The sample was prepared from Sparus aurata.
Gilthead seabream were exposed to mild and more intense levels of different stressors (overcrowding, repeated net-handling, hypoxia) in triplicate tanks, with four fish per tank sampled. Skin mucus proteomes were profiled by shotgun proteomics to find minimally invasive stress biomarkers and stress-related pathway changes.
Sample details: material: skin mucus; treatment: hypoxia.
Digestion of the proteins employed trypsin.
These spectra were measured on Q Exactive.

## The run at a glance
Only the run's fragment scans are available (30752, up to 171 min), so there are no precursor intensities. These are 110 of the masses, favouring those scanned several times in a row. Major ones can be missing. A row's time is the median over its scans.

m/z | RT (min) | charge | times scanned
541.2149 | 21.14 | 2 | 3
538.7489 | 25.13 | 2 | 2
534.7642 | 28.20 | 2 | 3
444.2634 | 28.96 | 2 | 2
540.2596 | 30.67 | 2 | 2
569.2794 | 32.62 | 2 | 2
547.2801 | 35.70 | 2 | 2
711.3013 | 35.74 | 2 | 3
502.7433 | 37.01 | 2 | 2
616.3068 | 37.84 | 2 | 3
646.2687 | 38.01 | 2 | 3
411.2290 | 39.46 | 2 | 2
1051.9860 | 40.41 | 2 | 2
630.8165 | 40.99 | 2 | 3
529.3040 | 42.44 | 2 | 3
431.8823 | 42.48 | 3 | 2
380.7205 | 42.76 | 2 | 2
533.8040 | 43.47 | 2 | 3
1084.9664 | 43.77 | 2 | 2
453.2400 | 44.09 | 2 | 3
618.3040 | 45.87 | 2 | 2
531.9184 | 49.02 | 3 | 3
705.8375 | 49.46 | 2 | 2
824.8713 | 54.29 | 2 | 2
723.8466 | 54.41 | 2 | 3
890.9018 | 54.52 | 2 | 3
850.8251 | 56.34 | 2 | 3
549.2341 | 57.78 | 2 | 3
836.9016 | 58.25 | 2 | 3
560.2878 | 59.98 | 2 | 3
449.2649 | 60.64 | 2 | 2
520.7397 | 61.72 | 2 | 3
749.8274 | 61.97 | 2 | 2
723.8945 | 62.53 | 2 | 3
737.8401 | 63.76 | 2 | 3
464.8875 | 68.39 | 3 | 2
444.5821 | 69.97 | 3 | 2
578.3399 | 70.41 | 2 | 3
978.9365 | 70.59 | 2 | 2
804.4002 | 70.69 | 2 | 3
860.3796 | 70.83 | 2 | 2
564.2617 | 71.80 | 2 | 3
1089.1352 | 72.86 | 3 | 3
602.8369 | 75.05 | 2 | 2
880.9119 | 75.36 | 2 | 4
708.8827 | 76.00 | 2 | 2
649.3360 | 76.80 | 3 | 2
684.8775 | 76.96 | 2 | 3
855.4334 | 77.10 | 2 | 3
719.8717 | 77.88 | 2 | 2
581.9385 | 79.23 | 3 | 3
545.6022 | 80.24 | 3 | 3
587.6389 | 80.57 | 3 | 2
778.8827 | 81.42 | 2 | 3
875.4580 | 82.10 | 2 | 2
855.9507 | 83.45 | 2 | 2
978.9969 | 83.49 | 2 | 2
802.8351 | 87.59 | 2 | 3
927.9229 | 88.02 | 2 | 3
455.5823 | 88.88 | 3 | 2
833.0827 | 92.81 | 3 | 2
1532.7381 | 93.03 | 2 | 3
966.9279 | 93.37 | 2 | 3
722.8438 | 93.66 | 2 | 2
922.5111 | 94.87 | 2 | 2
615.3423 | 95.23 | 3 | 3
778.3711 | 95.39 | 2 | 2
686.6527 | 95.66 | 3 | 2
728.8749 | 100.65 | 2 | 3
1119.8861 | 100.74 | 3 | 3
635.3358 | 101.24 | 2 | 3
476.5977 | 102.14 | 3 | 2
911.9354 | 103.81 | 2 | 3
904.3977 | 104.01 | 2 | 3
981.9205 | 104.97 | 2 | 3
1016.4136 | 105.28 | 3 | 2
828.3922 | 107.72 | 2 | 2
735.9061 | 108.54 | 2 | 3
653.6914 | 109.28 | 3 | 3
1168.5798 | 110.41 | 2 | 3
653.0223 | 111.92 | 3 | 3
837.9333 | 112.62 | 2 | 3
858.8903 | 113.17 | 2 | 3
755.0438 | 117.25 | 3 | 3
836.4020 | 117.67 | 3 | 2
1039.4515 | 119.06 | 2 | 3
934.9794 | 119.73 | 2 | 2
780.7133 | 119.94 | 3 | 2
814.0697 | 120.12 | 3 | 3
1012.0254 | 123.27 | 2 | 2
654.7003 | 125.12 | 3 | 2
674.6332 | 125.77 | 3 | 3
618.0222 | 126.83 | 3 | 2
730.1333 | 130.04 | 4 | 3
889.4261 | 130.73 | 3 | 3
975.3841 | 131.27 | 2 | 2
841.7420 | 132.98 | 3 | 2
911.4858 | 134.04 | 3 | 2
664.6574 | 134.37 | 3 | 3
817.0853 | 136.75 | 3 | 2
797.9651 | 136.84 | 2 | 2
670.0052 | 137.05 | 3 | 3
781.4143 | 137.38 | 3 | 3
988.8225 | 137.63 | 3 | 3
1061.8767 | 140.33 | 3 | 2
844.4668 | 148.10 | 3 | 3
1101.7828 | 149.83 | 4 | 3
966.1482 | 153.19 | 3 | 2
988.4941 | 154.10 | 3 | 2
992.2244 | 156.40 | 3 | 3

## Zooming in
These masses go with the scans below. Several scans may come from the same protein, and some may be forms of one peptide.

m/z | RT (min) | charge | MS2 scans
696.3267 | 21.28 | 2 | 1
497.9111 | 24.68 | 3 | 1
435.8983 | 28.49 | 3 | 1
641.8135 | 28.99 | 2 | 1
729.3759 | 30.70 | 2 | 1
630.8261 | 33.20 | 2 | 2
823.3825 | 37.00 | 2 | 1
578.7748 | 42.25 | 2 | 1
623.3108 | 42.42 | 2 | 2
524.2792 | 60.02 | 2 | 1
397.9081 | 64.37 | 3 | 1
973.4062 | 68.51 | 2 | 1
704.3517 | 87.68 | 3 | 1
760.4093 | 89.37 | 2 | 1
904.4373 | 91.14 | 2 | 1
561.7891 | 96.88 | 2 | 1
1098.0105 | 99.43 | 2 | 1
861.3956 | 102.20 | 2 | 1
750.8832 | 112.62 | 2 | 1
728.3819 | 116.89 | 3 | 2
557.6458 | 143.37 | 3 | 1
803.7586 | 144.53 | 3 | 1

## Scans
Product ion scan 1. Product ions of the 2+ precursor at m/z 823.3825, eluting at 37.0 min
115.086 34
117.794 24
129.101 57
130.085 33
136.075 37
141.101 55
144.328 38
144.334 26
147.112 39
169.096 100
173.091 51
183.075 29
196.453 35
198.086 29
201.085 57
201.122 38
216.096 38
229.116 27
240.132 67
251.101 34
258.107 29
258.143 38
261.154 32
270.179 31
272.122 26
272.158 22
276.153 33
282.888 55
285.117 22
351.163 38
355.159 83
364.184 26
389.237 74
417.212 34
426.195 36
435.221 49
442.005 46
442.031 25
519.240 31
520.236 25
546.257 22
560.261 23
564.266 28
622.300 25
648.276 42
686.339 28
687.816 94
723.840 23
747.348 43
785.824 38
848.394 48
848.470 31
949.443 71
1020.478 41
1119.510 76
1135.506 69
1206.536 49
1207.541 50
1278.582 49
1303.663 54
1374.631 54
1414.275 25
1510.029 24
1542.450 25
Sequences that fit:
1) EAAPAADATTVEEEGGK	near certain
Peak identities: y1+ 147.112 | y3+ 261.154 | y5+ 519.240 | y6+ 648.276 | y7+ 747.348 | y8+ 848.394 | y9+ 949.443 | y10+ 1020.478 | y11+ 1135.506 | y12+ 1206.536 | y14+ 1374.631 | y14++ 687.816 | b2+ 201.085 | b3+ 272.122 | y1-H2O+ 129.101 | y1-NH3+ 130.085 | b2-H2O+ 183.075 | b4-H2O+ 351.163 | a2+ 173.091 | internal AAP 240.132 | internal AAD 258.107 | internal PAAD 355.159 | internal PAADA 426.195 | y12+ iso1 1207.541

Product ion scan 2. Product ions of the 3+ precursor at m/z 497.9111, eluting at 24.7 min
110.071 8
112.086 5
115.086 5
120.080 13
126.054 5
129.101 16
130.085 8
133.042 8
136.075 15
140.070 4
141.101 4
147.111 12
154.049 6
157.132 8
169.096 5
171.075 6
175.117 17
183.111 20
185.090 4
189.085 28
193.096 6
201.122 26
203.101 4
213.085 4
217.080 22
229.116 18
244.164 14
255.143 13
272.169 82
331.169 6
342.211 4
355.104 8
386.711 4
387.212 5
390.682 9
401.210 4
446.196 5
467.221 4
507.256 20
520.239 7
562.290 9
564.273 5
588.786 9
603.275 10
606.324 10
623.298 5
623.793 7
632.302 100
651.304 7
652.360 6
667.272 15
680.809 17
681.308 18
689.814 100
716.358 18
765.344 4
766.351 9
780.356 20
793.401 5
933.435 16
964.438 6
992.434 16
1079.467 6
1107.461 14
Sequences that fit:
1) LDSSRPANSYEPR	near certain
Peak identities: y1+ 175.117 | y2+ 272.169 | y3+ 401.210 | y4+ 564.273 | y5+ 651.304 | y6+ 765.344 | y8+ 933.435 | y8++ 467.221 | y10++ 588.786 | y11++ 632.302 | y12++ 689.814 | b2+ 229.116 | y2-NH3+ 255.143 | y11-H2O++ 623.298 | y11-NH3++ 623.793 | y12-H2O++ 680.809 | y12-NH3++ 681.308 | a2+ 201.122 | internal PA-CO 141.101 | internal PA 169.096 | internal SSR 331.169 | internal DSSR 446.196 | imm R-NH3 112.086 | imm Y 136.075

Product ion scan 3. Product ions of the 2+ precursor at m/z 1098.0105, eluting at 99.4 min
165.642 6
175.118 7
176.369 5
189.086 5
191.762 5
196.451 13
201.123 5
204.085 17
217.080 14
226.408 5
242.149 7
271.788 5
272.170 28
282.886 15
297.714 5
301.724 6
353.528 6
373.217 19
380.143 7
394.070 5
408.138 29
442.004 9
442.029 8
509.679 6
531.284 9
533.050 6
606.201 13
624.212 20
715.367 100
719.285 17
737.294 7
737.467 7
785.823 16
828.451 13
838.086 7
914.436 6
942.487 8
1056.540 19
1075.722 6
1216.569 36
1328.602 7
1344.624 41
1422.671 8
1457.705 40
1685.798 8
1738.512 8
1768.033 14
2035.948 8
Sequences that fit: no reliable match

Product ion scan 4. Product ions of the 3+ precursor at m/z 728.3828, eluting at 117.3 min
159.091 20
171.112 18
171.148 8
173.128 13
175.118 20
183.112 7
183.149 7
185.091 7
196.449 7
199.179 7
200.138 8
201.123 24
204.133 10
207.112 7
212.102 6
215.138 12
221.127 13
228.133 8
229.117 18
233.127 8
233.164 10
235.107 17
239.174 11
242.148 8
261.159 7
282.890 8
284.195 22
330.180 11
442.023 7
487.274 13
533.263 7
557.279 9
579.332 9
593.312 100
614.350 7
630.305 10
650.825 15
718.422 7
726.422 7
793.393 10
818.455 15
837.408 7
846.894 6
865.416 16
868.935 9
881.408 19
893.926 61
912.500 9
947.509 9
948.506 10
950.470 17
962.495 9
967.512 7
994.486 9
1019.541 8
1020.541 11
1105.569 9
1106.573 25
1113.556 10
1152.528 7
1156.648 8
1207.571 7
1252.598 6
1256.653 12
Sequences that fit:
1) IGIIGGSGLDDPDILEGRTER	very likely
Peak identities: y1+ 175.118 | y8++ 487.274 | y10++ 593.312 | y11++ 650.825 | y14++ 793.393 | y16++ 865.416 | y17++ 893.926 | y18++ 950.470 | b2+ 171.112 | b3+ 284.195 | internal IGG 228.133

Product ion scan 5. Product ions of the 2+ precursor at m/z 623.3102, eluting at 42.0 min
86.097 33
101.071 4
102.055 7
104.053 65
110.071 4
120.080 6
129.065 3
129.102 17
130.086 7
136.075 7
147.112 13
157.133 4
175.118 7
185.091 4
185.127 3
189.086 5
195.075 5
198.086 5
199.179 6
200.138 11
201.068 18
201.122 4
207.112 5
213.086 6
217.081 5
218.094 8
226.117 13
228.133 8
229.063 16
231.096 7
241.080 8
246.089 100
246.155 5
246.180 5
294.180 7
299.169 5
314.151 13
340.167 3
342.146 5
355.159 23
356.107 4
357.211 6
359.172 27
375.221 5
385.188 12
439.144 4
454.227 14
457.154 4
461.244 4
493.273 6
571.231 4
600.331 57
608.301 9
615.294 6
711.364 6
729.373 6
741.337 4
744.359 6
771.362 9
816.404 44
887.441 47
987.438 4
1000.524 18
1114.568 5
Sequences that fit:
1) MNLASEPQEVK	near certain
Peak identities: y1+ 147.112 | y2+ 246.180 | y3+ 375.221 | y5+ 600.331 | y6+ 729.373 | y7+ 816.404 | y8+ 887.441 | y9+ 1000.524 | y10+ 1114.568 | b2+ 246.089 | b3+ 359.172 | y1-H2O+ 129.102 | y1-NH3+ 130.086 | y3-H2O+ 357.211 | y6-H2O+ 711.364 | b2-NH3+ 229.063 | b3-NH3+ 342.146 | a2+ 218.094 | internal LA-CO 157.133 | internal LA 185.127 | internal SE-CO 189.086 | internal NL-CO 200.138 | internal SE 217.081 | internal PQ 226.117 | internal NL 228.133 | internal NLA 299.169 | internal EPQ 355.159 | internal PQEV 454.227 | imm L/I 86.097 | imm Q 101.071 | imm E 102.055 | imm M 104.053
Further peaks fit a co-eluting peptide: EEDTYDAQFK/2 at m/z 623.27, with y2+ 294.180 | y4+ 493.273 | y5+ 608.301 | y6+ 771.362 | y8+ 987.438

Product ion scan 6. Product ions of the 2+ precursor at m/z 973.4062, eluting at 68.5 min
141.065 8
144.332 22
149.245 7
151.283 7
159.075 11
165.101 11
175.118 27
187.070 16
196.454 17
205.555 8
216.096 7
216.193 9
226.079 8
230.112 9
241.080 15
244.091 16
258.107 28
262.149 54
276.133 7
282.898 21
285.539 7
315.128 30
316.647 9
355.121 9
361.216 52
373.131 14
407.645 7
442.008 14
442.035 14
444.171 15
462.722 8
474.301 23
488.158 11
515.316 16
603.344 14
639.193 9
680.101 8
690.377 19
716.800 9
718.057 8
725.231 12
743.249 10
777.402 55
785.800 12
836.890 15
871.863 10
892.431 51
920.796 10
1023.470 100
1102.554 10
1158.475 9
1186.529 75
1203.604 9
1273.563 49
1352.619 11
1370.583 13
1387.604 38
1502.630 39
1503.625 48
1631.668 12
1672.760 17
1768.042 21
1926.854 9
Sequences that fit:
1) ADQEDNSYMDSSEIVSR	near certain
Peak identities: y1+ 175.118 | y2+ 262.149 | y3+ 361.216 | y4+ 474.301 | y5+ 603.344 | y6+ 690.377 | y7+ 777.402 | y8+ 892.431 | y9+ 1023.470 | y10+ 1186.529 | y11+ 1273.563 | y12+ 1387.604 | y13+ 1502.630 | y14+ 1631.668 | b2+ 187.070 | b3+ 315.128 | b4+ 444.171 | y12-NH3+ 1370.583 | y15-NH3++ 871.863 | b7-NH3+ 743.249 | a2+ 159.075 | internal DQ-CO 216.096 | internal QE-CO 230.112 | internal DQ 244.091 | internal QE 258.107 | internal DQE-H2O 355.121 | internal DQE 373.131 | internal DQED 488.158 | y13+ iso1 1503.625

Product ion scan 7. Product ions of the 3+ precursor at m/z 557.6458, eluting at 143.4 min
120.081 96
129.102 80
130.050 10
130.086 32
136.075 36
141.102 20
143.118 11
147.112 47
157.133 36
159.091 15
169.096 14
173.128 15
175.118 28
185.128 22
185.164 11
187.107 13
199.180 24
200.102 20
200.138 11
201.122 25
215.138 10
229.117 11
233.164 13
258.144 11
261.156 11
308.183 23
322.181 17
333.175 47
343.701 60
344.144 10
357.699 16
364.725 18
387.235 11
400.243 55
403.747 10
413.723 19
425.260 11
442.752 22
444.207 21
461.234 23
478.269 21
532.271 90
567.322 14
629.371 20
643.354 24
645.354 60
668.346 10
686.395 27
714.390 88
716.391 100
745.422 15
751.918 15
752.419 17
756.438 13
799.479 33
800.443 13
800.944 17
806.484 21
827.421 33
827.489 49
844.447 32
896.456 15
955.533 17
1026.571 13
Sequences that fit:
1) APLREFIQALAQGEK	near certain
Peak identities: y1+ 147.112 | y3+ 333.175 | y4+ 461.234 | y5+ 532.271 | y6+ 645.354 | y7+ 716.391 | y8+ 844.447 | y13++ 751.918 | y14++ 800.443 | b2+ 169.096 | b5+ 567.322 | b6+ 714.390 | b6++ 357.699 | b8+ 955.533 | b8++ 478.269 | b9+ 1026.571 | y1-H2O+ 129.102 | y1-NH3+ 130.086 | y2-H2O+ 258.144 | y4-NH3+ 444.207 | y8-NH3+ 827.421 | y8-H2O++ 413.723 | a2+ 141.102 | a6+ 686.395 | internal AL-CO 157.133 | internal AL 185.128 | internal QA 200.102 | internal PLREF 643.354 | internal PLREFI 756.438 | imm F 120.081 | y13++ iso1 752.419 | y14++ iso1 800.944

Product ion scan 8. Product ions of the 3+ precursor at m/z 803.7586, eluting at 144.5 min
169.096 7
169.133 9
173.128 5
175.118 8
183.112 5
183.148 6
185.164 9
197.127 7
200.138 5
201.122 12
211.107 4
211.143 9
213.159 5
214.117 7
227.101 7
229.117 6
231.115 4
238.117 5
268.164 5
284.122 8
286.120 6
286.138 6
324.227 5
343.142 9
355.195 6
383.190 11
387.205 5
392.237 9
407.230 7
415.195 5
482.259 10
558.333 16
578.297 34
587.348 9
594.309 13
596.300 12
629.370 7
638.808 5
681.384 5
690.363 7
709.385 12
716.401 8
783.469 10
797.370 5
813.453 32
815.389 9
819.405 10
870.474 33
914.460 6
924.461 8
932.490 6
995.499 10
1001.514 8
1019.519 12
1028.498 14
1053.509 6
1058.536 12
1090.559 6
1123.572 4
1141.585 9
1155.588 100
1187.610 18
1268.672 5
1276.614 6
Sequences that fit:
1) EVGFPEGVVNILPGMGPSAGAAIAR	near certain
Peak identities: y1+ 175.118 | y6+ 558.333 | y7+ 629.370 | y8+ 716.401 | y9+ 813.453 | y9++ 407.230 | y10+ 870.474 | y11+ 1001.514 | y12+ 1058.536 | y13+ 1155.588 | y13++ 578.297 | y14+ 1268.672 | b2+ 229.117 | b3+ 286.138 | b8+ 815.389 | b9+ 914.460 | b10+ 1028.498 | b11+ 1141.585 | b2-H2O+ 211.107 | b4-H2O+ 415.195 | b11-H2O+ 1123.572 | a2+ 201.122 | internal LP-CO 183.148 | internal LP 211.143 | internal VN 214.117 | internal PE 227.101 | internal LPG 268.164 | internal PEG 284.122 | internal PGM 286.120 | internal ILP 324.227 | internal PGMG 343.142 | internal PEGV 383.190 | internal PEGVV 482.259 | internal PEGVVN 596.300

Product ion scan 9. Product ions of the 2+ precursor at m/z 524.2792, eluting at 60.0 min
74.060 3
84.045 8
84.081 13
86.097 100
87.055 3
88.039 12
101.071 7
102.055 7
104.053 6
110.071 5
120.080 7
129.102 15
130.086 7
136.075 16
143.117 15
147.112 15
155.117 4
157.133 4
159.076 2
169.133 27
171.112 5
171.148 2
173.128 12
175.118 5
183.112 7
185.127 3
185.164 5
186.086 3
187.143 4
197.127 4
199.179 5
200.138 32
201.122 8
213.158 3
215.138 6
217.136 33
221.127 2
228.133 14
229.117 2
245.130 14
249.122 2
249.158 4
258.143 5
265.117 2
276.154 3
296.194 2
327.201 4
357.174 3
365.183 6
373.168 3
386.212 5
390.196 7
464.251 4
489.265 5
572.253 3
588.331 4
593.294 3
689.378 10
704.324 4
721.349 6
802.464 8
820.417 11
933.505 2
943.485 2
Sequences that fit:
1) NLVQEVSMK	near certain
Peak identities: y1+ 147.112 | y3+ 365.183 | y4+ 464.251 | y5+ 593.294 | y6+ 721.349 | y7+ 820.417 | y8+ 933.505 | b2+ 228.133 | b3+ 327.201 | y1-H2O+ 129.102 | y1-NH3+ 130.086 | y6-NH3+ 704.324 | a1+ 87.055 | a2+ 200.138 | internal VQE 357.174 | imm E-H2O 84.045 | imm K-NH3 84.081 | imm L/I 86.097 | imm Q 101.071 | imm E 102.055 | imm M 104.053
Further peaks fit a co-eluting peptide: IMITVVNEK/2 at m/z 523.80, with b2+ 245.130 | y2+ 276.154 | y3+ 390.196 | y4+ 489.265 | y5+ 588.331 | y6+ 689.378 | y7+ 802.464

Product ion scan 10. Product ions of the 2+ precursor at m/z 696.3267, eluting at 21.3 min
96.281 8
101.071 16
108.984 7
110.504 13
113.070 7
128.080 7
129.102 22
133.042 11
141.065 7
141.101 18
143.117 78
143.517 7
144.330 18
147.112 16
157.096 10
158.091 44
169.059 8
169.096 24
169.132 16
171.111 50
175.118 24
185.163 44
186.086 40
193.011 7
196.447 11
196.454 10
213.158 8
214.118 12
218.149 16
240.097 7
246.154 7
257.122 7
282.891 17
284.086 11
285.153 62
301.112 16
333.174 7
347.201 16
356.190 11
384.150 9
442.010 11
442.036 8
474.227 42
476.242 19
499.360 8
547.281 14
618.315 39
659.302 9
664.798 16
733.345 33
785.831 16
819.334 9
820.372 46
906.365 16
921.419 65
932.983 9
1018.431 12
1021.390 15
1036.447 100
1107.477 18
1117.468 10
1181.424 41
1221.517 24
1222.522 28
Sequences that fit:
1) AVNASGEDIVEC(+57.02)K	toss-up
Peak identities: y1+ 147.112 | y9+ 1036.447 | y10+ 1107.477 | y11+ 1221.517 | b2+ 171.111 | b3+ 285.153 | b4+ 356.190 | y1-H2O+ 129.102 | y9-H2O+ 1018.431 | a2+ 143.117 | imm C(cam) 133.042 | y11+ iso1 1222.522
Further peaks fit a co-eluting peptide: VIC(+57.02)DSC(+57.02)GQPSDR/2 at m/z 697.30, with y1+ 175.118 | b2+ 213.158 | y4+ 474.227 | y6+ 659.302 | y7+ 819.334 | y8+ 906.365 | y9+ 1021.390 | y10+ 1181.424

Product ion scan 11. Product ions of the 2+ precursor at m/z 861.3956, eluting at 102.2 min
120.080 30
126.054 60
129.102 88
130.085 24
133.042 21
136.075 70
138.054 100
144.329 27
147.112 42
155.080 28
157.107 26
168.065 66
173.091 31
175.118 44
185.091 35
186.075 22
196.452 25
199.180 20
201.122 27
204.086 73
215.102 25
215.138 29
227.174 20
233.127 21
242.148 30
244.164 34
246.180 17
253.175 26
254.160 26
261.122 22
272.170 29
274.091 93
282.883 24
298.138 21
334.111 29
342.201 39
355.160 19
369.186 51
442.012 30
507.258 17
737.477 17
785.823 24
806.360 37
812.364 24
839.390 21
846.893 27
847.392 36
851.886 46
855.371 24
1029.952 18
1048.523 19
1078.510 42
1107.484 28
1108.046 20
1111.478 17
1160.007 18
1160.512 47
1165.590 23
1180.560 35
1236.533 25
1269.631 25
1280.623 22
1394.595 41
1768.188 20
Sequences that fit:
1) VDISAEEEDELMDVK	very likely
Peak identities: y1+ 147.112 | y2+ 246.180 | y9+ 1107.484 | y10+ 1236.533 | y12+ 1394.595 | b2+ 215.102 | y1-H2O+ 129.102 | y1-NH3+ 130.085 | b8-H2O+ 855.371

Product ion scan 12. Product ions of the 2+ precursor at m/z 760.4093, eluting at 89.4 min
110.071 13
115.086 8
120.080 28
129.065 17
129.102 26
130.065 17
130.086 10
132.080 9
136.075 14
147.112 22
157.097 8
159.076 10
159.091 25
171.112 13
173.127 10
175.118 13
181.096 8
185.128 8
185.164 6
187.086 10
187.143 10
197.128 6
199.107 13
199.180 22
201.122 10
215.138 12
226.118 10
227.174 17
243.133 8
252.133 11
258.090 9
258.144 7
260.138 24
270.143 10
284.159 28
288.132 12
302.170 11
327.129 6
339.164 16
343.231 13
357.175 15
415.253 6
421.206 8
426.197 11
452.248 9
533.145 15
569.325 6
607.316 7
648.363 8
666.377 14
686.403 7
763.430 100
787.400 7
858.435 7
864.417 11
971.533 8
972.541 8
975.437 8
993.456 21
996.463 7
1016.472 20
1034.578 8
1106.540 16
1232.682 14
Sequences that fit:
1) TWPTASIPPPEPVK	near certain
Peak identities: y1+ 147.112 | y3+ 343.231 | y5+ 569.325 | y6+ 666.377 | y7+ 763.430 | y10+ 1034.578 | y12+ 1232.682 | b2+ 288.132 | y1-H2O+ 129.102 | y1-NH3+ 130.086 | y6-H2O+ 648.363 | a2+ 260.138 | internal PTA-H2O 252.133 | internal PTA 270.143 | internal PTAS 357.175 | internal PPPE 421.206 | imm W 159.091

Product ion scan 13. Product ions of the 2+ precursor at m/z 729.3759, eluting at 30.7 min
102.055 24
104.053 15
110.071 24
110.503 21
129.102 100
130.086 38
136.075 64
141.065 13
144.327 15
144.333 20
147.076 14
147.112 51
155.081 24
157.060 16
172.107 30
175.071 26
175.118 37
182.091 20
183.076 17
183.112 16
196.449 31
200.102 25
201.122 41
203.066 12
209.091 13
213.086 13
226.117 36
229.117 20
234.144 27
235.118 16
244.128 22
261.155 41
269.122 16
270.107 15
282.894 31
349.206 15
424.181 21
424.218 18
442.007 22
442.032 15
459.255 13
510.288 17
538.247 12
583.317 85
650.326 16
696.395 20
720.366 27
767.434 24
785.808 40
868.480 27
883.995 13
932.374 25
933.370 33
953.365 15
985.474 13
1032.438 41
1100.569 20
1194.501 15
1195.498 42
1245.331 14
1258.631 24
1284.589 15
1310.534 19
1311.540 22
Sequences that fit:
1) QASATMTALPHTTK	near certain
Peak identities: y1+ 147.112 | y3+ 349.206 | y5+ 583.317 | y6+ 696.395 | y7+ 767.434 | y8+ 868.480 | y10+ 1100.569 | y12+ 1258.631 | b2+ 200.102 | y1-H2O+ 129.102 | y1-NH3+ 130.086 | b2-H2O+ 182.091 | b2-NH3+ 183.076 | b3-H2O+ 269.122 | b3-NH3+ 270.107 | a2+ 172.107 | p-H2O++ 720.366 | imm M 104.053 | imm H 110.071

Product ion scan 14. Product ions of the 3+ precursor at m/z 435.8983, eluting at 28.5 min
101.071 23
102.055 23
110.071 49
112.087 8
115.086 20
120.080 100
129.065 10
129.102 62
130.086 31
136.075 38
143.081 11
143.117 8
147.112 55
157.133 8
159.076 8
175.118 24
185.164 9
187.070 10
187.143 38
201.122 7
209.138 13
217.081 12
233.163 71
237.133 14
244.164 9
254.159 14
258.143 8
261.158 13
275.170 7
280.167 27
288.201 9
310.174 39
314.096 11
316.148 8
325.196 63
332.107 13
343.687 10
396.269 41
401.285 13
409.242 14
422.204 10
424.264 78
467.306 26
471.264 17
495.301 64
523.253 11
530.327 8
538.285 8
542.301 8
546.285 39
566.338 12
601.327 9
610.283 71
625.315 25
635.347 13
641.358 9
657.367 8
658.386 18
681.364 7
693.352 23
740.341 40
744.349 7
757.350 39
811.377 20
Sequences that fit:
1) RPAVAADSEVYK	near certain
Peak identities: y1+ 147.112 | y2+ 310.174 | y3+ 409.242 | y4+ 538.285 | y5+ 625.315 | y6+ 740.341 | y7+ 811.377 | b2+ 254.159 | b3+ 325.196 | b4+ 424.264 | b5+ 495.301 | b6+ 566.338 | b7+ 681.364 | y1-H2O+ 129.102 | y1-NH3+ 130.086 | b2-NH3+ 237.133 | a4+ 396.269 | a5+ 467.306 | internal DSE-H2O 314.096 | internal SEV 316.148 | internal DSE 332.107 | imm E 102.055 | imm R-NH3 112.087 | imm Y 136.075

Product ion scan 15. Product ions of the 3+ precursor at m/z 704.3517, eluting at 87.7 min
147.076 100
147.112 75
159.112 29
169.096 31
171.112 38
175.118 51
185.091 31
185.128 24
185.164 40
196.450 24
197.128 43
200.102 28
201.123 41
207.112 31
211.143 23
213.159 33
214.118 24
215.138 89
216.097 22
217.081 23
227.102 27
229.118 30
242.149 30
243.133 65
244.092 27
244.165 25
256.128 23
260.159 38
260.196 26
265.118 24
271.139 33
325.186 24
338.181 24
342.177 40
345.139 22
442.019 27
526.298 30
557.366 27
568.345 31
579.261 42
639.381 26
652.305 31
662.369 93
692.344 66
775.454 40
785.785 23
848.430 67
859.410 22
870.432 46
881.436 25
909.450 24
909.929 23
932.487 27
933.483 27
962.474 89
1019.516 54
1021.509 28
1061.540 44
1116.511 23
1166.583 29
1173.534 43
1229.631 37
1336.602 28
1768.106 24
Sequences that fit:
1) IVDRIDSDSDGYITTAELK	very likely
Peak identities: y1+ 147.112 | y2+ 260.196 | y6+ 662.369 | y7+ 775.454 | b2+ 213.159 | b10+ 1116.511 | b11+ 1173.534 | b12+ 1336.602 | a2+ 185.164

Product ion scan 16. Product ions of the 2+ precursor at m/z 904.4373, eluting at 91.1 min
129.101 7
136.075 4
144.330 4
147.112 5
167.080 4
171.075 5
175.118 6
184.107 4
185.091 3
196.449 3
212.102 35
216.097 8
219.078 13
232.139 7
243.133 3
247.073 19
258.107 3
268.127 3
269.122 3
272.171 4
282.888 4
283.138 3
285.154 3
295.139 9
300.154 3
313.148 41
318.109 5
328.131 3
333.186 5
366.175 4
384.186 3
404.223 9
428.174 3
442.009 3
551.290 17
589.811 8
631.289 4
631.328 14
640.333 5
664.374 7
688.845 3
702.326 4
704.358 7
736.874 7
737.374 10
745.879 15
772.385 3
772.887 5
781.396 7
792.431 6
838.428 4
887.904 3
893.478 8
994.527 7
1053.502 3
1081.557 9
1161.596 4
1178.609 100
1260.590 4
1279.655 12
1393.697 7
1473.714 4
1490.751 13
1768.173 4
Sequences that fit:
1) DMAPNTPSTTQIFATGR	near certain
Peak identities: y1+ 175.118 | y2+ 232.139 | y3+ 333.186 | y4+ 404.223 | y5+ 551.290 | y6+ 664.374 | y7+ 792.431 | y8+ 893.478 | y9+ 994.527 | y10+ 1081.557 | y11+ 1178.609 | y11++ 589.811 | y12+ 1279.655 | y12++ 640.333 | y13+ 1393.697 | y14+ 1490.751 | y14++ 745.879 | y15++ 781.396 | b2+ 247.073 | b3+ 318.109 | y12-H2O++ 631.328 | y13-NH3++ 688.845 | y14-NH3+ 1473.714 | y14-H2O++ 736.874 | y15-H2O++ 772.385 | y15-NH3++ 772.887 | a2+ 219.078 | internal PS-H2O 167.080 | internal PN-CO 184.107 | internal PS 185.091 | internal PN 212.102 | internal NT 216.097 | internal APN 283.138 | internal PNT-H2O 295.139 | internal PNT 313.148 | internal APNT 384.186 | y14-H2O++ iso1 737.374

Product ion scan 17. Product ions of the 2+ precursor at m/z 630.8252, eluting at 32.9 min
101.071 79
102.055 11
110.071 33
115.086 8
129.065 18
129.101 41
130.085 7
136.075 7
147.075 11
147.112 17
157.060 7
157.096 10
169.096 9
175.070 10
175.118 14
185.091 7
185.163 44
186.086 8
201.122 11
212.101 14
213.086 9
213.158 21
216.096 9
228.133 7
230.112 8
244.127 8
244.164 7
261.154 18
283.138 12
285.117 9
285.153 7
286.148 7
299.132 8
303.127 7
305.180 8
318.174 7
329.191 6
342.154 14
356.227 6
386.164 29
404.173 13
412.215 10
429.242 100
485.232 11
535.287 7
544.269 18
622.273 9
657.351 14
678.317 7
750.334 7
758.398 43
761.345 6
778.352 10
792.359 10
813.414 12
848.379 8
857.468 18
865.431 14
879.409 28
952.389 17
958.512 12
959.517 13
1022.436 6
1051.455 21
Sequences that fit:
1) SSQTVTLDPANK	near certain
Peak identities: y1+ 147.112 | y2+ 261.154 | y4+ 429.242 | y5+ 544.269 | y6+ 657.351 | y7+ 758.398 | y8+ 857.468 | y9+ 958.512 | b2+ 175.070 | b3+ 303.127 | b4+ 404.173 | y1-H2O+ 129.101 | y1-NH3+ 130.085 | y2-NH3+ 244.127 | y4-NH3+ 412.215 | b2-H2O+ 157.060 | b3-H2O+ 285.117 | b4-H2O+ 386.164 | b5-H2O+ 485.232 | a2+ 147.075 | internal PAN 283.138 | imm Q 101.071 | y9+ iso1 959.517

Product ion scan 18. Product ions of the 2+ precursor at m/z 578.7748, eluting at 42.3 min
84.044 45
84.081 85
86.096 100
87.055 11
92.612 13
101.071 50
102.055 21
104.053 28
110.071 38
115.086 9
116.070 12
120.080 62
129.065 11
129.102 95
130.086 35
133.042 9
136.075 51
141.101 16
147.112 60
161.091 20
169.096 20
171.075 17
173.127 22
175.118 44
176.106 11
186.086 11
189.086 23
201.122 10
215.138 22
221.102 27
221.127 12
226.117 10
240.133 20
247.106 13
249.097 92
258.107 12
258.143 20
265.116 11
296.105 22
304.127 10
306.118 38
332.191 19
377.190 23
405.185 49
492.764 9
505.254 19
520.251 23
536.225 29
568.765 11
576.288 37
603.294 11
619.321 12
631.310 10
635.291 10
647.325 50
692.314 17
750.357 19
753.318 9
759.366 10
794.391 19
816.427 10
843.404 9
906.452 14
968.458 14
Sequences that fit:
1) TSSSFAAAMQR	near certain
Peak identities: y1+ 175.118 | y4+ 505.254 | y5+ 576.288 | y6+ 647.325 | y7+ 794.391 | y9+ 968.458 | b2+ 189.086 | b2-H2O+ 171.075 | b3-H2O+ 258.107 | a2+ 161.091 | imm Q-NH3 84.044 | imm Q 101.071 | imm M 104.053 | imm F 120.080

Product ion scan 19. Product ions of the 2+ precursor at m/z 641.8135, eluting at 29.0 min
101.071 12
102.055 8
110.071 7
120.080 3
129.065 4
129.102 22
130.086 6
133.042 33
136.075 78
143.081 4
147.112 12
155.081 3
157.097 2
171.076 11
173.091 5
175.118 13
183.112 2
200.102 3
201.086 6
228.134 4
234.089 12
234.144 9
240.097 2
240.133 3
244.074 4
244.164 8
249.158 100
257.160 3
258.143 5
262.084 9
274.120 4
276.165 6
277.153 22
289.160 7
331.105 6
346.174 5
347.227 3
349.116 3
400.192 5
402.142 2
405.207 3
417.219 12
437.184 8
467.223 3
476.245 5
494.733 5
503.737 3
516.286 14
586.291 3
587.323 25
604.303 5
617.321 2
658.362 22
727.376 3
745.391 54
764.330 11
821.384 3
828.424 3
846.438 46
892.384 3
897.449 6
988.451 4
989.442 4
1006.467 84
Sequences that fit:
1) YIC(+57.02)TSAAVQNR	near certain
Peak identities: y1+ 175.118 | y2+ 289.160 | y3+ 417.219 | y4+ 516.286 | y5+ 587.323 | y6+ 658.362 | y7+ 745.391 | y8+ 846.438 | y9+ 1006.467 | y9++ 503.737 | b2+ 277.153 | b3+ 437.184 | y3-NH3+ 400.192 | y7-H2O+ 727.376 | y8-H2O+ 828.424 | y9-H2O+ 988.451 | y9-NH3+ 989.442 | y9-H2O++ 494.733 | a2+ 249.158 | internal AA 143.081 | internal VQ 228.134 | internal C(+57.02)T-CO 234.089 | internal C(+57.02)T-H2O 244.074 | internal C(+57.02)T 262.084 | internal IC(+57.02) 274.120 | internal C(+57.02)TS-H2O 331.105 | internal C(+57.02)TS 349.116 | imm Q 101.071 | imm C(cam) 133.042 | imm Y 136.075

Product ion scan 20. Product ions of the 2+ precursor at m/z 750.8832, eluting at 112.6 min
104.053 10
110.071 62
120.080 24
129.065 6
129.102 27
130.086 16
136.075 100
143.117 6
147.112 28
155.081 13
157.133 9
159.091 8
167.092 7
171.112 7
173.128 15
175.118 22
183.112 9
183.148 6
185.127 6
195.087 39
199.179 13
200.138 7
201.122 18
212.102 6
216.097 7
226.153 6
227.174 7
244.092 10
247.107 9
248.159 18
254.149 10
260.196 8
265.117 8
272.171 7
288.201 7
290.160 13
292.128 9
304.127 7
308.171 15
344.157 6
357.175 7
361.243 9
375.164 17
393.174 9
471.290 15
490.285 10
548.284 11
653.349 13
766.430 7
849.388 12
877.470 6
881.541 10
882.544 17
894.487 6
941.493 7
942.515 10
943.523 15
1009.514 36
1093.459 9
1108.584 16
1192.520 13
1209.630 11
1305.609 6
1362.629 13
Sequences that fit:
1) AGYTVDQLYELTK	near certain
Peak identities: y1+ 147.112 | y2+ 248.159 | y3+ 361.243 | y4+ 490.285 | y5+ 653.349 | y6+ 766.430 | y7+ 894.487 | y8+ 1009.514 | y9+ 1108.584 | y10+ 1209.630 | b2+ 129.065 | b3+ 292.128 | b4+ 393.174 | y1-H2O+ 129.102 | y1-NH3+ 130.086 | y7-NH3+ 877.470 | b4-H2O+ 375.164 | internal DQL 357.175 | imm Y 136.075

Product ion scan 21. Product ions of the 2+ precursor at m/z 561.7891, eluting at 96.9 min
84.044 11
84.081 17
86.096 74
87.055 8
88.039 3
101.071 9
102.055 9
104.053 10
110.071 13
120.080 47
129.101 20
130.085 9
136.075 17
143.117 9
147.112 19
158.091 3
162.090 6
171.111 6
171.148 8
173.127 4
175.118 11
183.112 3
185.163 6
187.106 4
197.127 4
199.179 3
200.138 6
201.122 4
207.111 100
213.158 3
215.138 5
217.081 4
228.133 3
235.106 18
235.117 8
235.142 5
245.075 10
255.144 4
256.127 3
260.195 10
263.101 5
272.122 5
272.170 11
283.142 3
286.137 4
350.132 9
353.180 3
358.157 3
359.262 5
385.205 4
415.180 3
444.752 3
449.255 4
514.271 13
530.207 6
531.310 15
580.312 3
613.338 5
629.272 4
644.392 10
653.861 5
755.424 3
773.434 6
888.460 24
Sequences that fit:
1) SFDELGDVIK	near certain
Peak identities: y1+ 147.112 | y2+ 260.195 | y3+ 359.262 | y5+ 531.310 | y6+ 644.392 | y7+ 773.434 | y8+ 888.460 | b2+ 235.106 | b3+ 350.132 | y1-H2O+ 129.101 | y1-NH3+ 130.085 | y7-H2O+ 755.424 | a2+ 207.111 | internal LG-CO 143.117 | internal LG 171.111 | internal VI-CO 185.163 | internal VI 213.158 | internal DE-CO 217.081 | internal DE 245.075 | internal FD 263.101 | internal GDV 272.122 | internal LGD 286.137 | internal DEL 358.157 | internal LGDV 385.205 | internal DELG 415.180 | imm E-H2O 84.044 | imm K-NH3 84.081 | imm L/I 86.096 | imm D 88.039 | imm E 102.055 | imm F 120.080

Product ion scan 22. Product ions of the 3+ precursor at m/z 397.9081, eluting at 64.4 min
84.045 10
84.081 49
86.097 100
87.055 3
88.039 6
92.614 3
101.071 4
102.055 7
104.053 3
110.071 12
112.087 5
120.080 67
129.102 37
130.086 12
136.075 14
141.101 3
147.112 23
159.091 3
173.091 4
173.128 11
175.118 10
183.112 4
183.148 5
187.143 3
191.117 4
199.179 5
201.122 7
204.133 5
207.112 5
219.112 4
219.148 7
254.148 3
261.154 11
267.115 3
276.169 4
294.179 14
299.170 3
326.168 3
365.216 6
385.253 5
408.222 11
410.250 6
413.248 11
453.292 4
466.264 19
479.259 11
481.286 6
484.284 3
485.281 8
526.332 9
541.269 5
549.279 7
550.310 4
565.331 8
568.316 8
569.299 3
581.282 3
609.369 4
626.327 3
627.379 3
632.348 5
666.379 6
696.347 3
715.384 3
Sequences that fit:
1) KVGGALTVTAFK	near certain
Peak identities: y1+ 147.112 | y2+ 294.179 | y3+ 365.216 | y3++ 183.112 | y4+ 466.264 | y5+ 565.331 | y6+ 666.379 | b5+ 413.248 | b6+ 526.332 | b7+ 627.379 | y1-H2O+ 129.102 | y1-NH3+ 130.086 | y2-H2O+ 276.169 | b7-H2O+ 609.369 | a5+ 385.253 | internal TA 173.091 | internal TV-CO 173.128 | internal AF-CO 191.117 | internal TV 201.122 | internal AF 219.112 | internal GGAL 299.170 | imm K-NH3 84.081 | imm L/I 86.097 | imm F 120.080
Further peaks fit a co-eluting peptide: RPVGASFAFGGK/3 at m/z 398.55, with y2+ 204.133 | y3+ 261.154 | y4+ 408.222 | b4+ 410.250 | y5+ 479.259 | b5+ 481.286 | b6+ 568.316 | y6+ 626.327 | b7+ 715.384

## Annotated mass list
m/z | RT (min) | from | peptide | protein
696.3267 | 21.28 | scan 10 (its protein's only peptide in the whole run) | AVNASGEDIVEC(+57.02)K (uncertain) | MYBPC3, if the peptide is right (rests on one peptide)
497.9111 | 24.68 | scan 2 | LDSSRPANSYEPR | Complement C3-like (A0A671YR33)
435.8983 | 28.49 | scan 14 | RPAVAADSEVYK | PDLIM1
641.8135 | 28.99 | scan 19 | YIC(+57.02)TSAAVQNR | ACLY
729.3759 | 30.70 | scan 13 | QASATMTALPHTTK | Complement C3-like (A0A671YR33)
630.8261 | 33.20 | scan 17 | SSQTVTLDPANK | Complement C3-like (A0A671YR33)
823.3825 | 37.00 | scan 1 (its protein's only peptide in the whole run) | EAAPAADATTVEEEGGK | TBC1D10B (rests on one peptide)
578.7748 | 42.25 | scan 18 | TSSSFAAAMQR | CAD
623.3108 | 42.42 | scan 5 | MNLASEPQEVK | PDLIM1
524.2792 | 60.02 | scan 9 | NLVQEVSMK | CAD
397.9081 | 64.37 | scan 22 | KVGGALTVTAFK | Alpha-2-HS-glycoprotein 2 (A0A671UQD9)
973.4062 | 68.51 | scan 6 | ADQEDNSYMDSSEIVSR | Complement C3-like (A0A671YR33)
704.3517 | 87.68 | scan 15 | IVDRIDSDSDGYITTAELK | a variant or close relative of calub
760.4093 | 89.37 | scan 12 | TWPTASIPPPEPVK | CAD
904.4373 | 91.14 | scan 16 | DMAPNTPSTTQIFATGR | Complement C3-like (A0A671YR33)
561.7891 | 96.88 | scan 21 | SFDELGDVIK | ACLY
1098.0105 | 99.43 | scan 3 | unassigned | -
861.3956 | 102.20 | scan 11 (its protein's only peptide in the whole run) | VDISAEEEDELMDVK | FKBP8 (rests on one peptide)
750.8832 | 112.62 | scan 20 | AGYTVDQLYELTK | CAD
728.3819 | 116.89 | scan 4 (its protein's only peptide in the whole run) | IGIIGGSGLDDPDILEGRTER | MTAP (rests on one peptide)
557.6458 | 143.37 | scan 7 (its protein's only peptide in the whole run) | APLREFIQALAQGEK | SHMT1 (rests on one peptide)
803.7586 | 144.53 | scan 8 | EVGFPEGVVNILPGMGPSAGAAIAR | ALDH2

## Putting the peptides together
- Scans 2, 6, 13, 16 and 17: 5 peptides of Complement C3-like (LOC115582857, A0A671YR33). These scans cover residues 438-451, 555-567, 736-752, 932-943 and 961-977 of its 1654 residues.
- Scans 5 and 14: 2 peptides of PDZ and LIM domain 1 (elfin) (PDLIM1, A0A671XU00). These scans cover residues 103-113 and 183-194 of its 322 residues.
- Scans 9, 12, 18 and 20: 4 peptides of Multifunctional protein CAD (CAD, A0A671UB43). These scans cover residues 160-168, 819-831, 1814-1827 and 1976-1986 of its 2224 residues.
- Scans 19 and 21: 2 peptides of ATP-citrate synthase (ACLY, A0A671Y113). These scans cover residues 18-28 and 791-800 of its 1103 residues.